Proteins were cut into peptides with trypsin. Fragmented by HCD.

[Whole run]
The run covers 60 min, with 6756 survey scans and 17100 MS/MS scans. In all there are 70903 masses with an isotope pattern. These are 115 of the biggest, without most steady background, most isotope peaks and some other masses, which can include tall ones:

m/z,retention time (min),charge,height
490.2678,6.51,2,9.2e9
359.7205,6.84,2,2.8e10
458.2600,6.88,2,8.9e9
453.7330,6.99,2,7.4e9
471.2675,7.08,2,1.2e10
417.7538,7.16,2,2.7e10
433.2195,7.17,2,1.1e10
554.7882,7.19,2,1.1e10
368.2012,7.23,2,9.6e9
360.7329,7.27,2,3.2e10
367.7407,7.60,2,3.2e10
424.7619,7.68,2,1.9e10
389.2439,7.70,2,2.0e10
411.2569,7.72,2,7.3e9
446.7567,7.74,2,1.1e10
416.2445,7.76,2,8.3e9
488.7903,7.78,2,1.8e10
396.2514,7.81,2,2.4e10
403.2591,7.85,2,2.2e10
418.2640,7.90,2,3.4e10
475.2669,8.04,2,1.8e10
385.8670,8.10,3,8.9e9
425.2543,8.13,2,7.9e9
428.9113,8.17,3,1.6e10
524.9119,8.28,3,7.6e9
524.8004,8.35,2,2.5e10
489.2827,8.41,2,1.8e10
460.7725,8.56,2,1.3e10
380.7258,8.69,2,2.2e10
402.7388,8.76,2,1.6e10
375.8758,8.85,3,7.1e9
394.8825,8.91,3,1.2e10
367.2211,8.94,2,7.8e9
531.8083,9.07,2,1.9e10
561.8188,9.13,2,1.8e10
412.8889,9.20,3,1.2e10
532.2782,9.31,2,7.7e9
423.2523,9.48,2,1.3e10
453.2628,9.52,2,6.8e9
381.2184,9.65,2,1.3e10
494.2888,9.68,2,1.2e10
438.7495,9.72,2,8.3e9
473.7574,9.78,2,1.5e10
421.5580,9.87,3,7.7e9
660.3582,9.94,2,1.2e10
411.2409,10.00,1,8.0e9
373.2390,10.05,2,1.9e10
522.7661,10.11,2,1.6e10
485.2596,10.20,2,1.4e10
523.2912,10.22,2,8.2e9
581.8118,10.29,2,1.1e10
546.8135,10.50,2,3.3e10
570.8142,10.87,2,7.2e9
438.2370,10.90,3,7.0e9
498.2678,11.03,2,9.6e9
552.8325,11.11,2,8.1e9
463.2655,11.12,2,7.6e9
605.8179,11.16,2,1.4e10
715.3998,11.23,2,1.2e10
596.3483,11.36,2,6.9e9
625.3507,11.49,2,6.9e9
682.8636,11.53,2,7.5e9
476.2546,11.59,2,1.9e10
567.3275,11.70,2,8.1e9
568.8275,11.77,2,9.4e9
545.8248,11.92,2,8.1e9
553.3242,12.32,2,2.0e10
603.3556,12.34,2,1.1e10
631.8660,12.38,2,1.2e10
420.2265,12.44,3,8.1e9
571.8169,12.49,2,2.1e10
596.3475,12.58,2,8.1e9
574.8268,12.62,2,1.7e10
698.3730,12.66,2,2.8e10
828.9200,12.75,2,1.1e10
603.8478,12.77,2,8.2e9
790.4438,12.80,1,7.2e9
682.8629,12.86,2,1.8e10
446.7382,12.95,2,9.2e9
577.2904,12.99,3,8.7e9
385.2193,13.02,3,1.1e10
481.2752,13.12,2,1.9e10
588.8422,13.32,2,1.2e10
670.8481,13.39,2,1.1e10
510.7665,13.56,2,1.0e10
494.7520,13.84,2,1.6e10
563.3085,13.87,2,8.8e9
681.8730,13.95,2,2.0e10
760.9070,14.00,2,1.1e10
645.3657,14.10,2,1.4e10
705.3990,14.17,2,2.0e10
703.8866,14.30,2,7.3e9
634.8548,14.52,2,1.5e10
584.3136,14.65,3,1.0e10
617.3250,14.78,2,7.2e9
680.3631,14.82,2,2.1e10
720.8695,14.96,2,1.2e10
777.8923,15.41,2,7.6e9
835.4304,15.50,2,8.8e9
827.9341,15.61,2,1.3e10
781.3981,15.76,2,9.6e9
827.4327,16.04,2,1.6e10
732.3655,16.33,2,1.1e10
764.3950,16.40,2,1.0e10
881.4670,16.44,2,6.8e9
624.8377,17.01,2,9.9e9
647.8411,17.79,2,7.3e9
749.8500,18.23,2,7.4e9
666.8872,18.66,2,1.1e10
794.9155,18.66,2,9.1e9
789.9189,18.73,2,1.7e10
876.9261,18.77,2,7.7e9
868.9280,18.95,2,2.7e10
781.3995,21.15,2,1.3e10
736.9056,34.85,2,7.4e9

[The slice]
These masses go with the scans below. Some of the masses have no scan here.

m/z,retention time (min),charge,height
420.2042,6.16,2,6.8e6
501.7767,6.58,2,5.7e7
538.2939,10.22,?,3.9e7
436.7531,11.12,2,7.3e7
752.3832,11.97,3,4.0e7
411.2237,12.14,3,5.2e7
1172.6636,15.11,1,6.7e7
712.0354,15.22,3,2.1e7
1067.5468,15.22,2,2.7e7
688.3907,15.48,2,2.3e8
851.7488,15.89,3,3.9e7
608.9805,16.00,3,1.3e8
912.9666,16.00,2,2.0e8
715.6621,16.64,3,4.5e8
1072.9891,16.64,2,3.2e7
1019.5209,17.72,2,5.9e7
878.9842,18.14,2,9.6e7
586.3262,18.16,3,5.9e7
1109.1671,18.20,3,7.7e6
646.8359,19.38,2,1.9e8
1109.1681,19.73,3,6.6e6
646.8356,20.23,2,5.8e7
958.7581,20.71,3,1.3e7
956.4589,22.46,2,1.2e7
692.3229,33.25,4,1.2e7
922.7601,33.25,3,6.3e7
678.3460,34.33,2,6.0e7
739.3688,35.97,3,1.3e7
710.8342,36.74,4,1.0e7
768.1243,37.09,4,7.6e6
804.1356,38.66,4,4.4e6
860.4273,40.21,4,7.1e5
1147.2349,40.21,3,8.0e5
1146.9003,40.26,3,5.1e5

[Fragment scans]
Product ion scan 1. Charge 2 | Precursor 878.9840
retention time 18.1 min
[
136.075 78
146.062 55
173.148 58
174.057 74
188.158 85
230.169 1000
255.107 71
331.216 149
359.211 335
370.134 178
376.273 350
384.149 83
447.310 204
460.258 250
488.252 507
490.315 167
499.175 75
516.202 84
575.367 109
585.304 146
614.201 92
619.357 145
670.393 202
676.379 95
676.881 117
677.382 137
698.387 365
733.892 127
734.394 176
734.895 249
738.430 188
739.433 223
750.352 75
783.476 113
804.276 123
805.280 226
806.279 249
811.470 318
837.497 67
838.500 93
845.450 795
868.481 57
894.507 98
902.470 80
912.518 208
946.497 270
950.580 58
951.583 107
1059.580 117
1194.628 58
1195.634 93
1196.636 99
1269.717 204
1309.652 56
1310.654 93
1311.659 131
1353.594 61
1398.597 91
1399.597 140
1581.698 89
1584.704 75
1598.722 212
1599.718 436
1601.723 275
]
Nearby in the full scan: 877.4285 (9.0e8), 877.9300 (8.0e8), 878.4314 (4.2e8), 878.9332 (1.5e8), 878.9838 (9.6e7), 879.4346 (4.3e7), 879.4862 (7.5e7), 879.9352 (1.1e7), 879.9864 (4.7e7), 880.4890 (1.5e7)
Top candidate: [+229.1629]-EEPLLTPEENK[+229.1629] - 0.99
Ions assigned:
230.169,intact tag
331.216,a_1
359.211,b_1
376.273,y_1
460.258,a_2
488.252,b_2
490.315,y_2
585.304,b_3
619.357,y_3
670.393,a_4
698.387,b_4
783.476,a_5
811.470,b_5
845.450,y_5
894.507,b_6-18
912.518,b_6
946.497,y_6
1059.580,y_7
1269.717,y_9

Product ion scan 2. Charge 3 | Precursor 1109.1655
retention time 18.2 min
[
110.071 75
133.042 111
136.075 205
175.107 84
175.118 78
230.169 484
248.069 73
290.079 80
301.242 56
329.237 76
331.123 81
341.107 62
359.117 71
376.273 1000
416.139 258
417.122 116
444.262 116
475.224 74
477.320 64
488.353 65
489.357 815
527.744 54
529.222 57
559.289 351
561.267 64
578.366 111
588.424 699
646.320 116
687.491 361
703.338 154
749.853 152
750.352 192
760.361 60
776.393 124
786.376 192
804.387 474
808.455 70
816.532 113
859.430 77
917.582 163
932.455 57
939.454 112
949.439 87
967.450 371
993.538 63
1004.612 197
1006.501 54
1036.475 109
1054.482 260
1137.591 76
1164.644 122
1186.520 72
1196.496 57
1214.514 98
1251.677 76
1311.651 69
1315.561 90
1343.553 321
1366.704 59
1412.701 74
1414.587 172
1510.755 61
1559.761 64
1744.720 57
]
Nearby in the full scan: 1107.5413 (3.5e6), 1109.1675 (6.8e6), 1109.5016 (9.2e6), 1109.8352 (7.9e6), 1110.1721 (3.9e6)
Top candidate: [+229.1629]-VDDSGTYSC[+57.0215]EATNDAGSDSC[+57.0215]STEVVIK[+229.1629] - 0.99
Ions assigned:
133.042,immonium C(cam)
136.075,immonium Y
230.169,intact tag
248.069,int(SC[+57.0215])
290.079,int(C[+57.0215]E)
301.242,a_1
329.237,b_1
331.123,int(TND)
376.273,y_1
444.262,b_2
489.357,y_2
559.289,b_3
588.424,y_3
646.320,b_4
687.491,y_4
703.338,b_5
776.393,a_6
786.376,b_6-18
804.387,b_6
816.532,y_5
917.582,y_6
939.454,a_7
949.439,b_7-18
967.450,b_7
1004.612,y_7
1036.475,b_8-18
1054.482,b_8
1164.644,y_8
1186.520,a_9
1196.496,b_9-18
1214.514,b_9
1251.677,y_9
1315.561,a_10
1343.553,b_10
1366.704,y_10
1414.587,b_11
1510.755,y_12
1744.720,b_14

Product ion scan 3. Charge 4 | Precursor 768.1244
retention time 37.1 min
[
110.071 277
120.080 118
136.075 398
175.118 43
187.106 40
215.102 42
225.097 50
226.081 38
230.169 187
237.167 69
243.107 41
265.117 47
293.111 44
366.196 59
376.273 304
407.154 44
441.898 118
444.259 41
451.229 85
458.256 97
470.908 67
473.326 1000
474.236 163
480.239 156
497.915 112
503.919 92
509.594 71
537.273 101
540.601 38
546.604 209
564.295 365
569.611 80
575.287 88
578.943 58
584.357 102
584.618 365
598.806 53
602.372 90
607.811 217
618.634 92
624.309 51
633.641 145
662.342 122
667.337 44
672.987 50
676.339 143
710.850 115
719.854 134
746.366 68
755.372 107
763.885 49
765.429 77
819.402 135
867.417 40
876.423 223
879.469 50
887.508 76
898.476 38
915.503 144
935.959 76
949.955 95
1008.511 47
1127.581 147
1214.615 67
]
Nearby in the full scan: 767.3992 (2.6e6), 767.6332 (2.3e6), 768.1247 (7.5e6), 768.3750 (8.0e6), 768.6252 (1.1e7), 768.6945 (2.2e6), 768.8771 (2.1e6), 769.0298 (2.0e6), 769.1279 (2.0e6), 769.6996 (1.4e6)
Top candidate: [+229.1629]-TRDEALPDSHSAQNFYENYEPK[+229.1629] - 0.99
Ions assigned:
110.071,immonium H
120.080,immonium F
136.075,immonium Y
225.097,int(SH)
230.169,intact tag
237.167,y_2^2+
243.107,int(QN)
265.117,int(YE-28)
293.111,int(YE)
366.196,b_4^2+
376.273,y_1
407.154,int(YEN)
451.229,b_10^3+
458.256,b_6^2+
473.326,y_2
480.239,b_11^3+
503.919,b_12^3+
546.604,b_13^3+
564.295,b_8^2+
584.357,y_3-18
584.618,b_14^3+
598.806,b_9-18^2+
602.372,y_3
607.811,b_9^2+
633.641,b_15^3+
667.337,b_10-18^2+
676.339,b_10^2+
710.850,b_11-18^2+
719.854,b_11^2+
746.366,b_12-18^2+
755.372,b_12^2+
765.429,y_4
819.402,b_13^2+
867.417,b_14-18^2+
876.423,b_14^2+
879.469,y_5
887.508,a_6
898.476,b_6-17
915.503,b_6
949.955,b_15^2+
1008.511,y_6
1127.581,b_8
1214.615,b_9

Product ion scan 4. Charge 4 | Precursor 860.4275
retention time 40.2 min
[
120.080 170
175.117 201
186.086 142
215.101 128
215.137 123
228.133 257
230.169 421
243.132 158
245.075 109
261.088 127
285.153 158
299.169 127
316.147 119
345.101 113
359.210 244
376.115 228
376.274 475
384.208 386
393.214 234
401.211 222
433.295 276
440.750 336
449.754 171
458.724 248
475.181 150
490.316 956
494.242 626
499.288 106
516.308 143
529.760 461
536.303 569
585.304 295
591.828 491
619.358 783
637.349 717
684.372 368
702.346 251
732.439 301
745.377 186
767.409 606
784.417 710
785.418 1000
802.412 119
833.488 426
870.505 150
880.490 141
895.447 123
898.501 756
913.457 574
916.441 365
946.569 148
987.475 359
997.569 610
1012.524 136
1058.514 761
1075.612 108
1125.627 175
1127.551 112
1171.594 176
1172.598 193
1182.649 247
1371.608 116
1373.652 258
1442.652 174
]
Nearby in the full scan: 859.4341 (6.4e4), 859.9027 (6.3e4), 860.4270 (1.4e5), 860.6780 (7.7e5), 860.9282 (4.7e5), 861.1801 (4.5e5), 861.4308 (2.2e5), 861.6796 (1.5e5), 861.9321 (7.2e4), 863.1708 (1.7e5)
Top candidate: [+229.1629]-EPEVTIVQGLVDMEVQADEDVEFTC[+57.0215]K[+229.1629] - 0.99
Ions assigned:
120.080,immonium F
186.086,int(QG)
215.101,int(VD)
215.137,int(TI)
228.133,int(VQ)
230.169,intact tag
245.075,int(DE)
261.088,int(ME)
285.153,int(VQG)
299.169,int(QGL)
359.210,b_1
376.115,int(DME)
376.274,y_1
475.181,int(VDME)
536.303,y_2
585.304,b_3
637.349,y_3
684.372,b_4
767.409,b_5-18
784.417,y_4
785.418,b_5
870.505,a_6
880.490,b_6-18
895.447,y_5-18
898.501,b_6
913.457,y_5
997.569,b_7
1012.524,y_6
1125.627,b_8
1127.551,y_7
1182.649,b_9
1371.608,y_9
1442.652,y_10

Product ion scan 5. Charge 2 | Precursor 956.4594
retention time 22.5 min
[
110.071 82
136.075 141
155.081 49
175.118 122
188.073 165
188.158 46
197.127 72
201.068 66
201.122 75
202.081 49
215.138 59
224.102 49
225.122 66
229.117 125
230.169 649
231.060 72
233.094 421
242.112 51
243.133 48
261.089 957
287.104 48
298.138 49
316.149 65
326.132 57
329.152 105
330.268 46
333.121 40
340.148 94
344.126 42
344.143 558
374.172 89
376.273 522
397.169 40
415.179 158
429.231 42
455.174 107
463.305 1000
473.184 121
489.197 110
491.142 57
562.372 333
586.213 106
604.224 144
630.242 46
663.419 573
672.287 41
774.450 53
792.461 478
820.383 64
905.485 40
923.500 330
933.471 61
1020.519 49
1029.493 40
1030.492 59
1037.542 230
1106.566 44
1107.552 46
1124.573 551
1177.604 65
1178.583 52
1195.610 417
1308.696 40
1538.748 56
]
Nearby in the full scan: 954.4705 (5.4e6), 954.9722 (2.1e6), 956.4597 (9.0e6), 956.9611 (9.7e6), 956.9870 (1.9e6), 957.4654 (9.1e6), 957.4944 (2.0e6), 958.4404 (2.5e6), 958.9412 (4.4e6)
Top candidate: MEIDDLASNMETVSK[+229.1629] - 0.99
Ions assigned:
201.122,int(TV)
202.081,int(SN)
215.138,int(EI-28)
225.122,int(EI-18)
229.117,int(ID)
230.169,intact tag
231.060,int(DD)
233.094,a_2
243.133,int(EI)
261.089,b_2
333.121,int(SNM)
344.143,int(IDD)
374.172,b_3
376.273,y_1
415.179,int(DDLA)
463.305,y_2
473.184,int(EIDD)
489.197,b_4
562.372,y_3
586.213,b_5-18
604.224,b_5
663.419,y_4
774.450,y_5-18
792.461,y_5
905.485,y_6-18
923.500,y_6
1020.519,y_7-17
1037.542,y_7
1106.566,y_8-18
1107.552,y_8-17
1124.573,y_8
1177.604,y_9-18
1178.583,y_9-17
1195.610,y_9
1308.696,y_10
1538.748,y_12

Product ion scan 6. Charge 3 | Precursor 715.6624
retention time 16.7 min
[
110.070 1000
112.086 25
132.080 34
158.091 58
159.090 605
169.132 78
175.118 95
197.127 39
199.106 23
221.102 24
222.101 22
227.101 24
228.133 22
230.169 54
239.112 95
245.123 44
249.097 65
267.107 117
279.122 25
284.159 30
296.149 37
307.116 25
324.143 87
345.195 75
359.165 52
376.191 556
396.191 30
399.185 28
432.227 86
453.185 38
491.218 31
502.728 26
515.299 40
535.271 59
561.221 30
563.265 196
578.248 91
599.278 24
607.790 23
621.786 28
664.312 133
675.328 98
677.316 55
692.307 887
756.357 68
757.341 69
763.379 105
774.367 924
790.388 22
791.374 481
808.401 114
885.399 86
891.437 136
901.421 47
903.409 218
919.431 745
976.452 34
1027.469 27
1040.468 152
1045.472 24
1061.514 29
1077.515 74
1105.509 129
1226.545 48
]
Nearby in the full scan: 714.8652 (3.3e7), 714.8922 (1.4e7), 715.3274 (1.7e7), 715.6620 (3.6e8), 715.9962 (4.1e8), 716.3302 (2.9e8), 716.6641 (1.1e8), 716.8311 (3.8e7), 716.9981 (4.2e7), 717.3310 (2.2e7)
Top candidate: [+229.1629]-DSMEVQWHEPVSDGGSR - 0.99
Ions assigned:
110.070,immonium H
112.086,immonium R-17
158.091,y_1-17
159.090,immonium W
169.132,int(PV-28)
175.118,y_1
197.127,int(PV)
199.106,int(EP-28)
227.101,int(EP)
228.133,int(VQ)
230.169,intact tag
239.112,int(HE-28)
245.123,y_2-17
249.097,int(HE-18)
267.107,int(HE)
284.159,int(PVS)
296.149,int(WH-28)
324.143,int(WH)
345.195,b_1
359.165,y_4-17
376.191,y_4
399.185,int(PVSD)
432.227,b_2
453.185,int(WHE)
491.218,y_5
535.271,a_3
561.221,y_6-17
563.265,b_3
578.248,y_6
621.786,b_8^2+
664.312,a_4
677.316,y_7
692.307,b_4
756.357,y_8-18
757.341,y_8-17
763.379,a_5
774.367,y_8
791.374,b_5
885.399,b_13^2+
891.437,a_6
901.421,b_6-18
903.409,y_9
919.431,b_6
1040.468,y_10
1077.515,a_7
1105.509,b_7
1226.545,y_11

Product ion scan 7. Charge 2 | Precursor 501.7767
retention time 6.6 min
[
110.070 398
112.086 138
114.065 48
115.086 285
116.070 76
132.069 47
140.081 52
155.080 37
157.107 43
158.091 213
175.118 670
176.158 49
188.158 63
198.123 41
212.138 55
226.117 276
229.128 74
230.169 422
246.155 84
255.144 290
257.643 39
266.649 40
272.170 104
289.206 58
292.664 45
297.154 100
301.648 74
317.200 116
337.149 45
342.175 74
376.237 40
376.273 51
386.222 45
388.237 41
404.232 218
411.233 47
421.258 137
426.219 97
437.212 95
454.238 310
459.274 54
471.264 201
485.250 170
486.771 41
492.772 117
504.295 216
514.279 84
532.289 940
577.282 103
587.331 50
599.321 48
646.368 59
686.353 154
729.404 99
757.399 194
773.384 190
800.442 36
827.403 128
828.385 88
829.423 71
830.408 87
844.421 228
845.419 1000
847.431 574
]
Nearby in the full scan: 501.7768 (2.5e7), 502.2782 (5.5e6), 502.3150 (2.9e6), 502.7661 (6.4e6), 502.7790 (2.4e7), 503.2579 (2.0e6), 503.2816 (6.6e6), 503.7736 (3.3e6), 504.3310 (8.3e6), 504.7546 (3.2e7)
Top candidate: [+229.1629]-SSQQPAR - 0.95
Ions assigned:
112.086,immonium R-17
157.107,y_1-18
158.091,y_1-17
175.118,y_1
229.128,y_2-17
230.169,intact tag
246.155,y_2
289.206,a_1
297.154,int(QPA)
317.200,b_1
376.237,a_2
386.222,b_2-18
404.232,b_2
454.238,y_4-17
471.264,y_4
492.772,p-18^2+
504.295,a_3
514.279,b_3-18
532.289,b_3
599.321,y_5
686.353,y_6
729.404,a_5
757.399,b_5

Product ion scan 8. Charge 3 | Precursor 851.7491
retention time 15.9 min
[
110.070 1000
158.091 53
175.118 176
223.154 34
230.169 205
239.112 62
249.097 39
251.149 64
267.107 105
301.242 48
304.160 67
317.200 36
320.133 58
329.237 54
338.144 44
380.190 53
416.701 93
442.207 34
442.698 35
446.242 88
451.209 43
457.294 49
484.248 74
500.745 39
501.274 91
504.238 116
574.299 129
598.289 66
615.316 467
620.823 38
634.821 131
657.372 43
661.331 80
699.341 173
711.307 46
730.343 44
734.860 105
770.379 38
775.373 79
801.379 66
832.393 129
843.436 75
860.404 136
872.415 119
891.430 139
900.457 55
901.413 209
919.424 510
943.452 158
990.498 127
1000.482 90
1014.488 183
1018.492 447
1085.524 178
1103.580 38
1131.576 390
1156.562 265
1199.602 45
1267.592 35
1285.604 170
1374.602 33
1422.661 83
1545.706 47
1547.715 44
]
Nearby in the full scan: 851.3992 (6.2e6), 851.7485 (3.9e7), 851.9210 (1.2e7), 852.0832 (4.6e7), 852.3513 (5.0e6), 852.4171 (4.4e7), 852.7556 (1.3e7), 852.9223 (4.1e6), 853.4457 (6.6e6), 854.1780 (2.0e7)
Top candidate: [+229.1629]-SEQSNGSVLHEAAAAAADNPAGTR - 0.99
Ions assigned:
110.070,immonium H
158.091,y_1-17
175.118,y_1
223.154,int(LH-28)
230.169,intact tag
239.112,int(HE-28)
249.097,int(HE-18)
251.149,int(LH)
267.107,int(HE)
317.200,b_1
320.133,int(HEA-18)
338.144,int(HEA)
380.190,int(LHE)
446.242,b_2
484.248,y_5-17
501.274,y_5
574.299,b_3
598.289,y_6-17
615.316,y_6
634.821,b_10^2+
661.331,b_4
699.341,b_11^2+
730.343,y_7
734.860,b_12^2+
770.379,b_13^2+
775.373,b_5
801.379,y_8
832.393,b_6
872.415,y_9
891.430,a_7
901.413,b_7-18
919.424,b_7
943.452,y_10
990.498,a_8
1000.482,b_8-18
1014.488,y_11
1018.492,b_8
1085.524,y_12
1103.580,a_9
1131.576,b_9
1156.562,y_13
1267.592,y_14-18
1285.604,y_14
1422.661,y_15

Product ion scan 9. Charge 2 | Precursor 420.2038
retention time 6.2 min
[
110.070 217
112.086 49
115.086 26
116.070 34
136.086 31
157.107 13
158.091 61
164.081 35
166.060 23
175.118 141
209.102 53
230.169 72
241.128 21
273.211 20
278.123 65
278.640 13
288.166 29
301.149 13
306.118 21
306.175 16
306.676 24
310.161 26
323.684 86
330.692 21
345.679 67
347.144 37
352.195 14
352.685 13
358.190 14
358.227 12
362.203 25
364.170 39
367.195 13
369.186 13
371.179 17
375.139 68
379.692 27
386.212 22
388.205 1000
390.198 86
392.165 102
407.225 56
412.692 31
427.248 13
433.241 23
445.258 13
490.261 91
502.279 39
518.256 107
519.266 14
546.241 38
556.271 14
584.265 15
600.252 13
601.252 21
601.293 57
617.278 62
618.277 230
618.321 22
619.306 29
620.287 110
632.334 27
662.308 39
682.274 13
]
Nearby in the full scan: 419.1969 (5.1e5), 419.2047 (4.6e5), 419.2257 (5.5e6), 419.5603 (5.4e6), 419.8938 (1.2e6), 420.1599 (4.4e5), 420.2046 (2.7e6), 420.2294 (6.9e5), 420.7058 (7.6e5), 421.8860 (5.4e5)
Top candidate: unidentified

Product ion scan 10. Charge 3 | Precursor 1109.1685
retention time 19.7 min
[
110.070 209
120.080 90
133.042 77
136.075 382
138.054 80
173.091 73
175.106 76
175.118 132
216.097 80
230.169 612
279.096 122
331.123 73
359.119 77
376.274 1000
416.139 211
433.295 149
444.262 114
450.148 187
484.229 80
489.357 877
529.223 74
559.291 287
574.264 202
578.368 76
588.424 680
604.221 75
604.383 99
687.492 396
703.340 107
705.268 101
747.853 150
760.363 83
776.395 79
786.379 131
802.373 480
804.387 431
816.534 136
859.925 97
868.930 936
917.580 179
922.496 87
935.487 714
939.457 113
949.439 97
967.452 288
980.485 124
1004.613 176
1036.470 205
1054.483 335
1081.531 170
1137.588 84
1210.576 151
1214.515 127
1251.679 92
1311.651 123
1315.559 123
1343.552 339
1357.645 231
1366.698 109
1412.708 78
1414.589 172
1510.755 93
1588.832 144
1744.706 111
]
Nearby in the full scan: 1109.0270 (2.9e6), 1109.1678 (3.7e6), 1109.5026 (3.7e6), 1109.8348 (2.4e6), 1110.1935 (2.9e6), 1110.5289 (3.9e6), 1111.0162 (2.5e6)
Same precursor as scan 2. Recurring here: scan 2's y_3, y_4, y_5, y_6, y_7, y_9, y_10 and y_12.
Top candidate: [+229.1629]-VDDSGTYSC[+57.0215]EATNDAGSDSC[+57.0215]STEVVIK[+229.1629] - 0.99
Ions assigned:
133.042,immonium C(cam)
136.075,immonium Y
173.091,int(AT)
216.097,int(TN)
230.169,intact tag
331.123,int(TND)
376.274,y_1
444.262,b_2
489.357,y_2
559.291,b_3
588.424,y_3
687.492,y_4
703.340,b_5
776.395,a_6
786.379,b_6-18
804.387,b_6
816.534,y_5
917.580,y_6
939.457,a_7
949.439,b_7-18
967.452,b_7
1004.613,y_7
1036.470,b_8-18
1054.483,b_8
1214.515,b_9
1251.679,y_9
1315.559,a_10
1343.552,b_10
1366.698,y_10
1414.589,b_11
1510.755,y_12
1744.706,b_14

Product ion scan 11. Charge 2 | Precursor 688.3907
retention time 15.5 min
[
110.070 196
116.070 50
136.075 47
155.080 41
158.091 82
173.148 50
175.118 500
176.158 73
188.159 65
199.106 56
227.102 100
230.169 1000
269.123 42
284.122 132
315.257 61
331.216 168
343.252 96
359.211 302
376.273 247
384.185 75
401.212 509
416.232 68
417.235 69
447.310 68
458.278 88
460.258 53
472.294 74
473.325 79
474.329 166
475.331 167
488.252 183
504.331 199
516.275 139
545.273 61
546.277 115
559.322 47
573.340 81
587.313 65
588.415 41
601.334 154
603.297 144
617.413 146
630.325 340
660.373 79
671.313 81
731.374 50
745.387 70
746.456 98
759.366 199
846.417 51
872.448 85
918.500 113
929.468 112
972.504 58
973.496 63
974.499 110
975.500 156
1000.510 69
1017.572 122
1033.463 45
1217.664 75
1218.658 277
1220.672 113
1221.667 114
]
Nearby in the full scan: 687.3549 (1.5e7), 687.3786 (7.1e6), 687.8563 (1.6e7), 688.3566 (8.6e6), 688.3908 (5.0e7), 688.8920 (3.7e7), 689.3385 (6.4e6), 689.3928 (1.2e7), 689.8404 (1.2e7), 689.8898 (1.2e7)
Top candidate: [+229.1629]-EVGDELGAK[+229.1629] - 0.90
Ions assigned:
230.169,intact tag
331.216,a_1
359.211,b_1
376.273,y_1
447.310,y_2
458.278,b_2
504.331,y_3
617.413,y_4
630.325,b_4
731.374,a_5
746.456,y_5
759.366,b_5
872.448,b_6
918.500,y_7
929.468,b_7
1000.510,b_8
1017.572,y_8

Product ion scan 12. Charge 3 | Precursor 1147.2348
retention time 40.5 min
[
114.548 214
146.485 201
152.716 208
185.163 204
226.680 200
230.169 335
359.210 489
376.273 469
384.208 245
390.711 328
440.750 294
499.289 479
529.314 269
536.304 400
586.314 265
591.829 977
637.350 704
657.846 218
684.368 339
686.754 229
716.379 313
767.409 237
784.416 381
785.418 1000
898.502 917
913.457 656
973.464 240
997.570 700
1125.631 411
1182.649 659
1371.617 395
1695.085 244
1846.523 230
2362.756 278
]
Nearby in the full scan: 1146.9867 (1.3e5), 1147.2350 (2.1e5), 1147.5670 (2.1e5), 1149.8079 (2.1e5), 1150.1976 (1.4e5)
Top candidate: [+229.1629]-EPEVTIVQGLVDMEVQADEDVEFTC[+57.0215]K[+229.1629] via the M+1 peak - 0.99
Ions assigned:
230.169,intact tag
359.210,b_1
376.273,y_1
536.304,y_2
637.350,y_3
684.368,b_4
767.409,b_5-18
784.416,y_4
785.418,b_5
898.502,b_6
913.457,y_5
997.570,b_7
1125.631,b_8
1182.649,b_9
1371.617,y_9

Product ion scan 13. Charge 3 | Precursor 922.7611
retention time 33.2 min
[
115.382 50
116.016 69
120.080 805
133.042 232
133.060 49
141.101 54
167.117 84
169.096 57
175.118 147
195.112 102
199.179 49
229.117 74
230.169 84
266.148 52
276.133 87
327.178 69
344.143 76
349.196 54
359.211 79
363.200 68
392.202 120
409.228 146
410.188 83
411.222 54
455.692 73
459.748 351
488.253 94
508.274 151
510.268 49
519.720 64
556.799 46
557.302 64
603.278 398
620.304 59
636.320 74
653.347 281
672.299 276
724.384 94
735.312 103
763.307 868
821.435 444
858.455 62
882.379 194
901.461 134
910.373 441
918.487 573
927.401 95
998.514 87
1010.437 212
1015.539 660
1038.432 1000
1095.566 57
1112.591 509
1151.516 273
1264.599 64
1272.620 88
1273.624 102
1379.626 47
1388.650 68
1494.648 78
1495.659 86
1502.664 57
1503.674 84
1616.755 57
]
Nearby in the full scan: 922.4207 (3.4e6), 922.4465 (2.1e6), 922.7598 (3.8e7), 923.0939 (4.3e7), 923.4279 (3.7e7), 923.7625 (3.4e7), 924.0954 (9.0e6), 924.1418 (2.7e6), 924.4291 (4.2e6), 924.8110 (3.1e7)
Top candidate: [+229.1629]-EEDC[+57.0215]FQILDDC[+57.0215]PPPPAPFPHR - 0.99
Ions assigned:
120.080,immonium F
133.042,immonium C(cam)
141.101,int(PA-28)
167.117,int(PP-28)
169.096,int(PA)
175.118,y_1
195.112,int(PP)
229.117,int(LD)
230.169,intact tag
266.148,int(PPA)
276.133,int(FQ)
327.178,y_5^2+
344.143,int(LDD)
359.211,b_1
363.200,int(PPPA)
392.202,y_3-17
409.228,y_3
411.222,y_7^2+
459.748,y_8^2+
488.253,b_2
508.274,y_9^2+
510.268,int(PPAPF)
556.799,y_10^2+
557.302,int(PPPPAP)
603.278,b_3
636.320,y_5-17
653.347,y_5
724.384,y_6
735.312,a_4
763.307,b_4
821.435,y_7
882.379,a_5
901.461,y_8-17
910.373,b_5
918.487,y_8
998.514,y_9-17
1010.437,a_6
1015.539,y_9
1038.432,b_6
1095.566,y_10-17
1112.591,y_10
1151.516,b_7
1264.599,b_8
1272.620,y_11
1273.624,y_11 13C
1379.626,b_9
1494.648,b_10
1495.659,b_10 13C
1502.664,y_13
1503.674,y_13 13C

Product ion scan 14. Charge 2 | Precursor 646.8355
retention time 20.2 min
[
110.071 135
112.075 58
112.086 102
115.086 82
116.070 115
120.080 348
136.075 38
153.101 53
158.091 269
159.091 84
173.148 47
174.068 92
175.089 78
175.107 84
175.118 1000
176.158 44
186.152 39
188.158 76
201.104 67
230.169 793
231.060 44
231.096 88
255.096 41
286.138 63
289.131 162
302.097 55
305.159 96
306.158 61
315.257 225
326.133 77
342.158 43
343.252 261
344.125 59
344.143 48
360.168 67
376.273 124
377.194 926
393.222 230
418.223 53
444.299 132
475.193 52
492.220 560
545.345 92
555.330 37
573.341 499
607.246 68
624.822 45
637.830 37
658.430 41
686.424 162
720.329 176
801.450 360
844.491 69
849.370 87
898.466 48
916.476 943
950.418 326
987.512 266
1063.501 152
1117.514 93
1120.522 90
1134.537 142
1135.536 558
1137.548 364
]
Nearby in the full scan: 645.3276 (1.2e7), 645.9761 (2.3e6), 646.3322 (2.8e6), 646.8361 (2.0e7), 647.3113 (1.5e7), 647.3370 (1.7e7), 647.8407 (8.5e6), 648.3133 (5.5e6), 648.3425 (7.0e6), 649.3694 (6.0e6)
Top candidate: [+229.1629]-LTEIDDAMR - 0.99
Ions assigned:
112.086,immonium R-17
158.091,y_1-17
175.118,y_1
230.169,intact tag
231.060,int(DD)
231.096,int(TE)
289.131,y_2-17
302.097,int(DDA)
306.158,y_2
315.257,a_1
343.252,b_1
344.143,int(IDD)
360.168,y_3-17
377.194,y_3
444.299,b_2
475.193,y_4-17
492.220,y_4
545.345,a_3
555.330,b_3-18
573.341,b_3
607.246,y_5
637.830,p-18^2+
658.430,a_4
686.424,b_4
720.329,y_6
801.450,b_5
849.370,y_7
898.466,b_6-18
916.476,b_6
950.418,y_8
987.512,b_7

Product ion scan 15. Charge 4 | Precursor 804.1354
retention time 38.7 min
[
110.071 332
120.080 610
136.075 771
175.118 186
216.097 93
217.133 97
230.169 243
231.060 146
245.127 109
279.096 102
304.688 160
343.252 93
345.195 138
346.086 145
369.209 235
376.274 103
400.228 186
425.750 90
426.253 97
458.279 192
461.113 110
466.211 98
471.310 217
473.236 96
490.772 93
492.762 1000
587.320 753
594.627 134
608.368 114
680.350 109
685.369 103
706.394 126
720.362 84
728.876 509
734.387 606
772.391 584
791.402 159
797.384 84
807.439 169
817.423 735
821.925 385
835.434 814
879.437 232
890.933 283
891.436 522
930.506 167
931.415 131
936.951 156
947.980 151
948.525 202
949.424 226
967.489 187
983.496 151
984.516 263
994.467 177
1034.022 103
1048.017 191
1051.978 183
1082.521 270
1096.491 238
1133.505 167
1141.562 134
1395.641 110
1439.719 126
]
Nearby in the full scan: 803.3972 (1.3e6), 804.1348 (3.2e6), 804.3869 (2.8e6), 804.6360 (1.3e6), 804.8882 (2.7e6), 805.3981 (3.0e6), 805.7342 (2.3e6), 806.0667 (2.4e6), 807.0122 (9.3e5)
Top candidate: [+229.1629]-DLEFTIYDDDDVSPFLDGLEERPQR - 0.99
Ions assigned:
120.080,immonium F
136.075,immonium Y
175.118,y_1
217.133,int(PF-28)
230.169,intact tag
231.060,int(DD)
245.127,int(PF)
279.096,int(YD)
345.195,b_1
346.086,int(DDD)
400.228,y_3
458.279,b_2
461.113,int(DDDD)
473.236,int(PFLD)
492.762,y_8^2+
587.320,b_3
680.350,y_11^2+
685.369,y_5
706.394,a_4
720.362,y_12-17^2+
728.876,y_12^2+
734.387,b_4
772.391,y_13^2+
797.384,y_6-17
807.439,a_5
817.423,b_5-18
821.925,y_14^2+
835.434,b_5
879.437,y_15^2+
930.506,b_6-18
936.951,y_16^2+
948.525,b_6
967.489,y_8-17
984.516,y_8
994.467,y_17^2+
1051.978,y_18^2+
1082.521,y_9-17
1133.505,y_19^2+
1439.719,y_12-17

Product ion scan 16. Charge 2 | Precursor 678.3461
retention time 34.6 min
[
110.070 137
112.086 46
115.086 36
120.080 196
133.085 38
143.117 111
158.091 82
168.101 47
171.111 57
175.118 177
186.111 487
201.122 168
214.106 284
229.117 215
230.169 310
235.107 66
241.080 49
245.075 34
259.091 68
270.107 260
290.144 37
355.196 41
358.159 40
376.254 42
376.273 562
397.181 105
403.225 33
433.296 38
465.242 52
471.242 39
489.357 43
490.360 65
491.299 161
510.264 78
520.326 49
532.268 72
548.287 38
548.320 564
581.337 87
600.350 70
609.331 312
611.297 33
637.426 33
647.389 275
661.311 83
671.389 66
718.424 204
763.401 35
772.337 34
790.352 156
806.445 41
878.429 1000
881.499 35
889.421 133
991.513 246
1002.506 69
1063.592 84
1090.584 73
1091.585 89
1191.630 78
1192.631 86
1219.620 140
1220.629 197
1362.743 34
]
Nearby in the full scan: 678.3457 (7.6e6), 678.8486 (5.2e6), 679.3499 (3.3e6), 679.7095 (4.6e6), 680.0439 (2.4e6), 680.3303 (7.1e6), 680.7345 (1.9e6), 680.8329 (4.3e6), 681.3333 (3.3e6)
Top candidate: no confident match

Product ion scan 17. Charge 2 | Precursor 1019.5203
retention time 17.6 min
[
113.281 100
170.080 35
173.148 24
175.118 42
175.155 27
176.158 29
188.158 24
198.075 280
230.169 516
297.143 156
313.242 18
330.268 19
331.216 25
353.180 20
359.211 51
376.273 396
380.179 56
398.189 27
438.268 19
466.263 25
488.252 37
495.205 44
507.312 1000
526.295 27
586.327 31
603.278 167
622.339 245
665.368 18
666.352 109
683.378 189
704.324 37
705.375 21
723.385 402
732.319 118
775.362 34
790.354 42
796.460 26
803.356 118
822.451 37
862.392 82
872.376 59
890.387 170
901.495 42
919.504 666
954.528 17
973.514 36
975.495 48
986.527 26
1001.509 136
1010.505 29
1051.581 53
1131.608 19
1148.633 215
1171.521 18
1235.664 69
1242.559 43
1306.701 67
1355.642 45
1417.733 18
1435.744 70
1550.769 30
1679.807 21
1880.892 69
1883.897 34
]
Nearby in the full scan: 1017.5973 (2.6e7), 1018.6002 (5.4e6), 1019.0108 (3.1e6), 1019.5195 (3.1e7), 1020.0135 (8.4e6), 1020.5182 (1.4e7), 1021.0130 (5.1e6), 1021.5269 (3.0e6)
Top candidate: [+229.1629]-EEDEASPPSALPPGLGSR - 0.90
Ions assigned:
175.118,y_1
230.169,intact tag
331.216,a_1
353.180,int(ASPP)
359.211,b_1
466.263,int(PPSAL)
488.252,b_2
526.295,y_11^2+
586.327,y_6
603.278,b_3
665.368,y_7-18
666.352,y_7-17
683.378,y_7
704.324,a_4
732.319,b_4
775.362,a_5
796.460,y_8
803.356,b_5
862.392,a_6
872.376,b_6-18
890.387,b_6
954.528,y_10
1010.505,p-18^2+
1051.581,y_11
1131.608,y_12-17
1148.633,y_12
1171.521,b_9
1235.664,y_13
1242.559,b_10
1306.701,y_14
1355.642,b_11
1417.733,y_15-18
1435.744,y_15
1550.769,y_16
1679.807,y_17

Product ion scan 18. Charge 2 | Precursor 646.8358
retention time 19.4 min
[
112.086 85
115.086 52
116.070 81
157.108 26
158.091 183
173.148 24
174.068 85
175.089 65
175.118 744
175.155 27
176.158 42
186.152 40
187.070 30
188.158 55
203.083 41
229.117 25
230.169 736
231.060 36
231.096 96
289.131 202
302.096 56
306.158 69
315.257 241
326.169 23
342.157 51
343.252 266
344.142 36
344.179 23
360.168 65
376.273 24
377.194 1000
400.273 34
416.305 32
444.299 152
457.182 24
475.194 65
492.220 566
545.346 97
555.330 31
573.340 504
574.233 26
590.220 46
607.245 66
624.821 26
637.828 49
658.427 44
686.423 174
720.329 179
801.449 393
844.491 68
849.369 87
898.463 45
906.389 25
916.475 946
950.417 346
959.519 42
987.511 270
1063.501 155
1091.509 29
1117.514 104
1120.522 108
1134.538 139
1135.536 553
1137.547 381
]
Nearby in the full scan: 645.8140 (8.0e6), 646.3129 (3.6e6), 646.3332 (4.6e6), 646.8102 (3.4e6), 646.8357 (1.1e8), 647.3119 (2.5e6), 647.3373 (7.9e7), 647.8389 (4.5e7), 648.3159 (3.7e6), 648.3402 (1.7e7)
Same precursor as scan 14. The peaks in common include that scan's y_1, y_2, y_3, y_4, y_5, y_6, y_7 and y_8.
Top candidate: [+229.1629]-LTEIDDAMR - 0.99
Ions assigned:
112.086,immonium R-17
157.108,y_1-18
158.091,y_1-17
175.089,int(AM-28)
175.118,y_1
187.070,int(DA)
203.083,int(AM)
229.117,int(ID)
230.169,intact tag
231.060,int(DD)
231.096,int(TE)
289.131,y_2-17
302.096,int(DDA)
306.158,y_2
315.257,a_1
326.169,int(TEI-18)
343.252,b_1
344.142,int(IDD)
344.179,int(TEI)
360.168,y_3-17
377.194,y_3
416.305,a_2
444.299,b_2
475.194,y_4-17
492.220,y_4
545.346,a_3
555.330,b_3-18
573.340,b_3
590.220,y_5-17
607.245,y_5
637.828,p-18^2+
658.427,a_4
686.423,b_4
720.329,y_6
801.449,b_5
849.369,y_7
898.463,b_6-18
916.475,b_6
950.417,y_8
959.519,a_7
987.511,b_7

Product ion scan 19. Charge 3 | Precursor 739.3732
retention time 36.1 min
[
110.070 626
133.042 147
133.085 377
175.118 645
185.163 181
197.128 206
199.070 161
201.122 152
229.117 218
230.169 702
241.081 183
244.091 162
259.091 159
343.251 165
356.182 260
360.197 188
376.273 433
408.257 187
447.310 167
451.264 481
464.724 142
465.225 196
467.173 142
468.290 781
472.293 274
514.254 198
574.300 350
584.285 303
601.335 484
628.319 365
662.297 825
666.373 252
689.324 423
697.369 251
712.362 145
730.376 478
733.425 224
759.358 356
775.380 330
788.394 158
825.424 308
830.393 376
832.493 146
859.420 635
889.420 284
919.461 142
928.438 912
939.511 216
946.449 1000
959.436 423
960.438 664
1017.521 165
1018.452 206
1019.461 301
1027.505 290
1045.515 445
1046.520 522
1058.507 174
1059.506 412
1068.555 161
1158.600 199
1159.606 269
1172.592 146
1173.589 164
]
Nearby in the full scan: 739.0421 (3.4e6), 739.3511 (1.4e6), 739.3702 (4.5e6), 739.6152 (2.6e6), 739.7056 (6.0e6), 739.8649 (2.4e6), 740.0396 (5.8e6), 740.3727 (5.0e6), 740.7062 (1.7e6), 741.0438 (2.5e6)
Top candidate: [+229.1629]-LEEEESVLVEAMC[+57.0215]PPVR - 0.99
Ions assigned:
133.042,immonium C(cam)
175.118,y_1
197.128,int(PV)
201.122,int(VE-28)
229.117,int(VE)
230.169,intact tag
241.081,int(EE-18)
259.091,int(EE)
343.251,b_1
451.264,y_4-17
468.290,y_4
472.293,b_2
601.335,b_3
628.319,y_5
712.362,b_4-18
730.376,b_4
759.358,y_6
830.393,y_7
859.420,b_5
928.438,b_6-18
946.449,b_6
959.436,y_8
1017.521,a_7
1027.505,b_7-18
1045.515,b_7
1046.520,b_7 13C
1058.507,y_9
1158.600,b_8
1159.606,b_8 13C

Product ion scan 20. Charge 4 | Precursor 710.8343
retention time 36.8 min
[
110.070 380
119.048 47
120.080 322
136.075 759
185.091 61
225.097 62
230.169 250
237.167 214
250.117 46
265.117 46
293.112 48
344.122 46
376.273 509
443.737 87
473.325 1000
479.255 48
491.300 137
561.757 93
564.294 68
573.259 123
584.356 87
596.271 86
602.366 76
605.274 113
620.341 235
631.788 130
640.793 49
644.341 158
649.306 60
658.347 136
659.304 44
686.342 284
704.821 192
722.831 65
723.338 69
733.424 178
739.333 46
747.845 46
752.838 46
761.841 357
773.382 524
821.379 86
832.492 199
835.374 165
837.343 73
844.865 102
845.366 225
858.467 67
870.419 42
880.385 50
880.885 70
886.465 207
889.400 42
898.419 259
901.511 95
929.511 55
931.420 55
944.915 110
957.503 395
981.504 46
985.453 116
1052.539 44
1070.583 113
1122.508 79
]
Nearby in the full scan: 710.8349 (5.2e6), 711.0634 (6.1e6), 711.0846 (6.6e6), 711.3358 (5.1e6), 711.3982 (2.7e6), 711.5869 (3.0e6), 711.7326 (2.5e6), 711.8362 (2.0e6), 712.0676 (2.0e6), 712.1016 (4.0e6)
Relative to scan 3, the neutral mass is about 229.16 Da lighter. The peaks in common include scan 3's y_1, y_2, y_2^2+ and y_3. Moved by the same mass, divided by the ion's charge: scan 3's b_6 to 686.342, b_8 to 898.419, b_9 to 985.453, b_10^2+ to 561.757, b_11^2+ to 605.274.
Top candidate: TRDEALPDSHSAQNFYENYEPK[+229.1629] - 0.99
Ions assigned:
110.070,immonium H
120.080,immonium F
136.075,immonium Y
225.097,int(SH)
230.169,intact tag
237.167,y_2^2+
265.117,int(YE-28)
293.112,int(YE)
376.273,y_1
473.325,y_2
561.757,b_10^2+
573.259,b_5
584.356,y_3-18
596.271,b_11-18^2+
602.366,y_3
605.274,b_11^2+
631.788,b_12-18^2+
640.793,b_12^2+
658.347,a_6
686.342,b_6
704.821,b_13^2+
752.838,b_14-18^2+
761.841,b_14^2+
835.374,b_15^2+
870.419,a_8
898.419,b_8
985.453,b_9
1122.508,b_10

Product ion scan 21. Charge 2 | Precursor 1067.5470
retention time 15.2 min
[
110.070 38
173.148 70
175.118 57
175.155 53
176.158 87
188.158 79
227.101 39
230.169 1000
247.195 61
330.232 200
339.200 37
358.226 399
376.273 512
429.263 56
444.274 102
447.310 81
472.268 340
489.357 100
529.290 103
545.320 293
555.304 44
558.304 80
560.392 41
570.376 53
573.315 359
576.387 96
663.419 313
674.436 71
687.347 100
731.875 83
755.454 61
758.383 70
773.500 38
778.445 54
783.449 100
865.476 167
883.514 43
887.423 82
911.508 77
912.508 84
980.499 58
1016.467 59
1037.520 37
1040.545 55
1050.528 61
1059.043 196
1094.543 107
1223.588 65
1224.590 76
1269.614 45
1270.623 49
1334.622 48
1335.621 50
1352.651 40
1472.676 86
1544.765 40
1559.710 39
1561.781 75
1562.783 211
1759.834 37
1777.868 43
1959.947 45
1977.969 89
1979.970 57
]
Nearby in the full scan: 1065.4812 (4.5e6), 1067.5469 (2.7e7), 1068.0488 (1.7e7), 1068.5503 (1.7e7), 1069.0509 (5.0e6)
Top candidate: [+229.1629]-QNTPLQENDSDSSLK[+229.1629] - 0.99
Ions assigned:
230.169,intact tag
330.232,a_1
339.200,int(PLQ)
358.226,b_1
376.273,y_1
444.274,a_2
472.268,b_2
489.357,y_2
545.320,a_3
555.304,b_3-18
573.315,b_3
576.387,y_3
663.419,y_4
755.454,a_5
778.445,y_5
783.449,b_5
865.476,y_6
883.514,a_6
911.508,b_6
912.508,b_6 13C
980.499,y_7
1040.545,b_7
1094.543,y_8
1223.588,y_9
1224.590,y_9 13C
1269.614,b_9
1270.623,b_9 13C
1334.622,y_10-17
1335.621,y_10-17 13C
1544.765,y_12-17
1561.781,y_12
1759.834,y_14-17

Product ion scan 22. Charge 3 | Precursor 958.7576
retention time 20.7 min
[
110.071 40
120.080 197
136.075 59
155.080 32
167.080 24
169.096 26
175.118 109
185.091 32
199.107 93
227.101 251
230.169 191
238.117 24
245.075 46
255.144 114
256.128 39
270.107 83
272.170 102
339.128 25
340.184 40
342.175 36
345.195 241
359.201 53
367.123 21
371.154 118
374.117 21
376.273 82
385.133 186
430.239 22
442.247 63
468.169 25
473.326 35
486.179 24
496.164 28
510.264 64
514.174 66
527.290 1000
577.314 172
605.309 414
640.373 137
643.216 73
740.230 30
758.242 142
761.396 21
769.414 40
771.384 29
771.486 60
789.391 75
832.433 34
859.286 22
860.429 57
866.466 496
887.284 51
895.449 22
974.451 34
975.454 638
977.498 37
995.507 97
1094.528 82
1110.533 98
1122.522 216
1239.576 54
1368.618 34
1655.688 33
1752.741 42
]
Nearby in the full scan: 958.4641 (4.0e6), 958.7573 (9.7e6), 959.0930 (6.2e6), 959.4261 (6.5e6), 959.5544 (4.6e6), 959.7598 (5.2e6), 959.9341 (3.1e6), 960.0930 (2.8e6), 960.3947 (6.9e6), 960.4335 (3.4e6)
Top candidate: [+229.1629]-DPYPSADFPGDDEEDEPEIPASPR - 0.99
Ions assigned:
120.080,immonium F
136.075,immonium Y
155.080,int(PG)
167.080,int(PS-18)
169.096,int(PA)
175.118,y_1
185.091,int(PS)
199.107,int(EP-28)
227.101,int(EP)
230.169,intact tag
238.117,int(PSA-18)
245.075,int(DE)
255.144,y_2-17
256.128,int(PSA)
270.107,int(PGD)
272.170,y_2
340.184,int(PEI)
342.175,y_3-17
345.195,b_1
359.201,y_3
371.154,int(PSAD)
374.117,int(DEE)
385.133,int(PGDD)
430.239,y_4
442.247,b_2
510.264,y_5-17
514.174,int(PGDDE)
527.290,y_5
577.314,a_3
605.309,b_3
640.373,y_6
643.216,int(PGDDEE)
761.396,a_5
769.414,y_7
771.384,b_5-18
789.391,b_5
832.433,a_6
860.429,b_6
866.466,y_8
975.454,b_7
977.498,y_9-18
995.507,y_9
1094.528,a_8
1110.533,y_10
1122.522,b_8
1239.576,y_11
1368.618,y_12
1655.688,y_15
1752.741,y_16

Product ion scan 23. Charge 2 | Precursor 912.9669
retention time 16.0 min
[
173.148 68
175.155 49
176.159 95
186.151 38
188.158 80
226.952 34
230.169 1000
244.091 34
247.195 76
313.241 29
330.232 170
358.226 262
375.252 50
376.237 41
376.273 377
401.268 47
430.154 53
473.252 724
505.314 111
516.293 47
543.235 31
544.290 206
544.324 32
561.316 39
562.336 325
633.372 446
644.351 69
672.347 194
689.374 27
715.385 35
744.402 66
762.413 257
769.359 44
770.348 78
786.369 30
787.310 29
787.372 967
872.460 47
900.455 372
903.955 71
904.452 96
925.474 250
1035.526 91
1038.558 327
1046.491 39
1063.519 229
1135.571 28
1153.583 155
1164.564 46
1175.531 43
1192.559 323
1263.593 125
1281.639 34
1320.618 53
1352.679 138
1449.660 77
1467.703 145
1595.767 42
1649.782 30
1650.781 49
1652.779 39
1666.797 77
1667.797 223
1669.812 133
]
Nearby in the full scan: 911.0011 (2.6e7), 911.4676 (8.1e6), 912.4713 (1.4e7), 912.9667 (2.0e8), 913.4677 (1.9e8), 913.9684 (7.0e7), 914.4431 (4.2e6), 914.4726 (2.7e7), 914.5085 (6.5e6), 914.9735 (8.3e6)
Top candidate: [+229.1629]-QDAQDLYEAGEK[+229.1629] - 0.99
Ions assigned:
230.169,intact tag
244.091,int(QD)
330.232,a_1
358.226,b_1
376.273,y_1
430.154,int(DAQD)
473.252,b_2
505.314,y_2
516.293,a_3
544.290,b_3
544.324,y_3-18
562.336,y_3
633.372,y_4
644.351,a_4
672.347,b_4
744.402,y_5-18
762.413,y_5
769.359,b_5-18
770.348,b_5-17
787.372,b_5
872.460,a_6
900.455,b_6
903.955,p-18^2+
904.452,p-17^2+
925.474,y_6
1035.526,a_7
1038.558,y_7
1046.491,b_7-17
1063.519,b_7
1135.571,y_8-18
1153.583,y_8
1164.564,a_8
1175.531,b_8-17
1192.559,b_8
1263.593,b_9
1281.639,y_9
1320.618,b_10
1352.679,y_10
1449.660,b_11
1467.703,y_11

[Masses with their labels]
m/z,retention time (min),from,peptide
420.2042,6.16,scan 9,unassigned
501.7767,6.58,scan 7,[+229.1629]-SSQQPAR
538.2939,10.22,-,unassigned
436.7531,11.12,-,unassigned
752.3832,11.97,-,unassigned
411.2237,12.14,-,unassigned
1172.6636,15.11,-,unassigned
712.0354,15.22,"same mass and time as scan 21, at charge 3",[+229.1629]-QNTPLQENDSDSSLK[+229.1629]
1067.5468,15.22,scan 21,[+229.1629]-QNTPLQENDSDSSLK[+229.1629]
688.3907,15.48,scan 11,[+229.1629]-EVGDELGAK[+229.1629]
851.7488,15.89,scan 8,[+229.1629]-SEQSNGSVLHEAAAAAADNPAGTR
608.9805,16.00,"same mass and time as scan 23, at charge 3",[+229.1629]-QDAQDLYEAGEK[+229.1629]
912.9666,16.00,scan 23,[+229.1629]-QDAQDLYEAGEK[+229.1629]
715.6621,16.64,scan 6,[+229.1629]-DSMEVQWHEPVSDGGSR
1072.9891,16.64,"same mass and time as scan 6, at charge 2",[+229.1629]-DSMEVQWHEPVSDGGSR
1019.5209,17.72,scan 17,[+229.1629]-EEDEASPPSALPPGLGSR
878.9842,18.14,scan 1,[+229.1629]-EEPLLTPEENK[+229.1629]
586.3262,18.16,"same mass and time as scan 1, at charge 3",[+229.1629]-EEPLLTPEENK[+229.1629]
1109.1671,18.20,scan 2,[+229.1629]-VDDSGTYSC[+57.0215]EATNDAGSDSC[+57.0215]STEVVIK[+229.1629]
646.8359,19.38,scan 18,[+229.1629]-LTEIDDAMR
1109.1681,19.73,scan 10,[+229.1629]-VDDSGTYSC[+57.0215]EATNDAGSDSC[+57.0215]STEVVIK[+229.1629]
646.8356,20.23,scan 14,[+229.1629]-LTEIDDAMR
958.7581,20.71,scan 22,[+229.1629]-DPYPSADFPGDDEEDEPEIPASPR
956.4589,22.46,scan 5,MEIDDLASNMETVSK[+229.1629]
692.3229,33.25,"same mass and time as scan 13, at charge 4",[+229.1629]-EEDC[+57.0215]FQILDDC[+57.0215]PPPPAPFPHR
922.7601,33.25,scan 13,[+229.1629]-EEDC[+57.0215]FQILDDC[+57.0215]PPPPAPFPHR
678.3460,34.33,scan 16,unassigned
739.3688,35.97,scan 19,[+229.1629]-LEEEESVLVEAMC[+57.0215]PPVR
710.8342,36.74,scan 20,TRDEALPDSHSAQNFYENYEPK[+229.1629]
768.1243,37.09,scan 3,[+229.1629]-TRDEALPDSHSAQNFYENYEPK[+229.1629]
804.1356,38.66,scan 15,[+229.1629]-DLEFTIYDDDDVSPFLDGLEERPQR
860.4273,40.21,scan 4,[+229.1629]-EPEVTIVQGLVDMEVQADEDVEFTC[+57.0215]K[+229.1629]
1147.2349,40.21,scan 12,[+229.1629]-EPEVTIVQGLVDMEVQADEDVEFTC[+57.0215]K[+229.1629] via the M+1 peak
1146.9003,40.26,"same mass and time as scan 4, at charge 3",[+229.1629]-EPEVTIVQGLVDMEVQADEDVEFTC[+57.0215]K[+229.1629]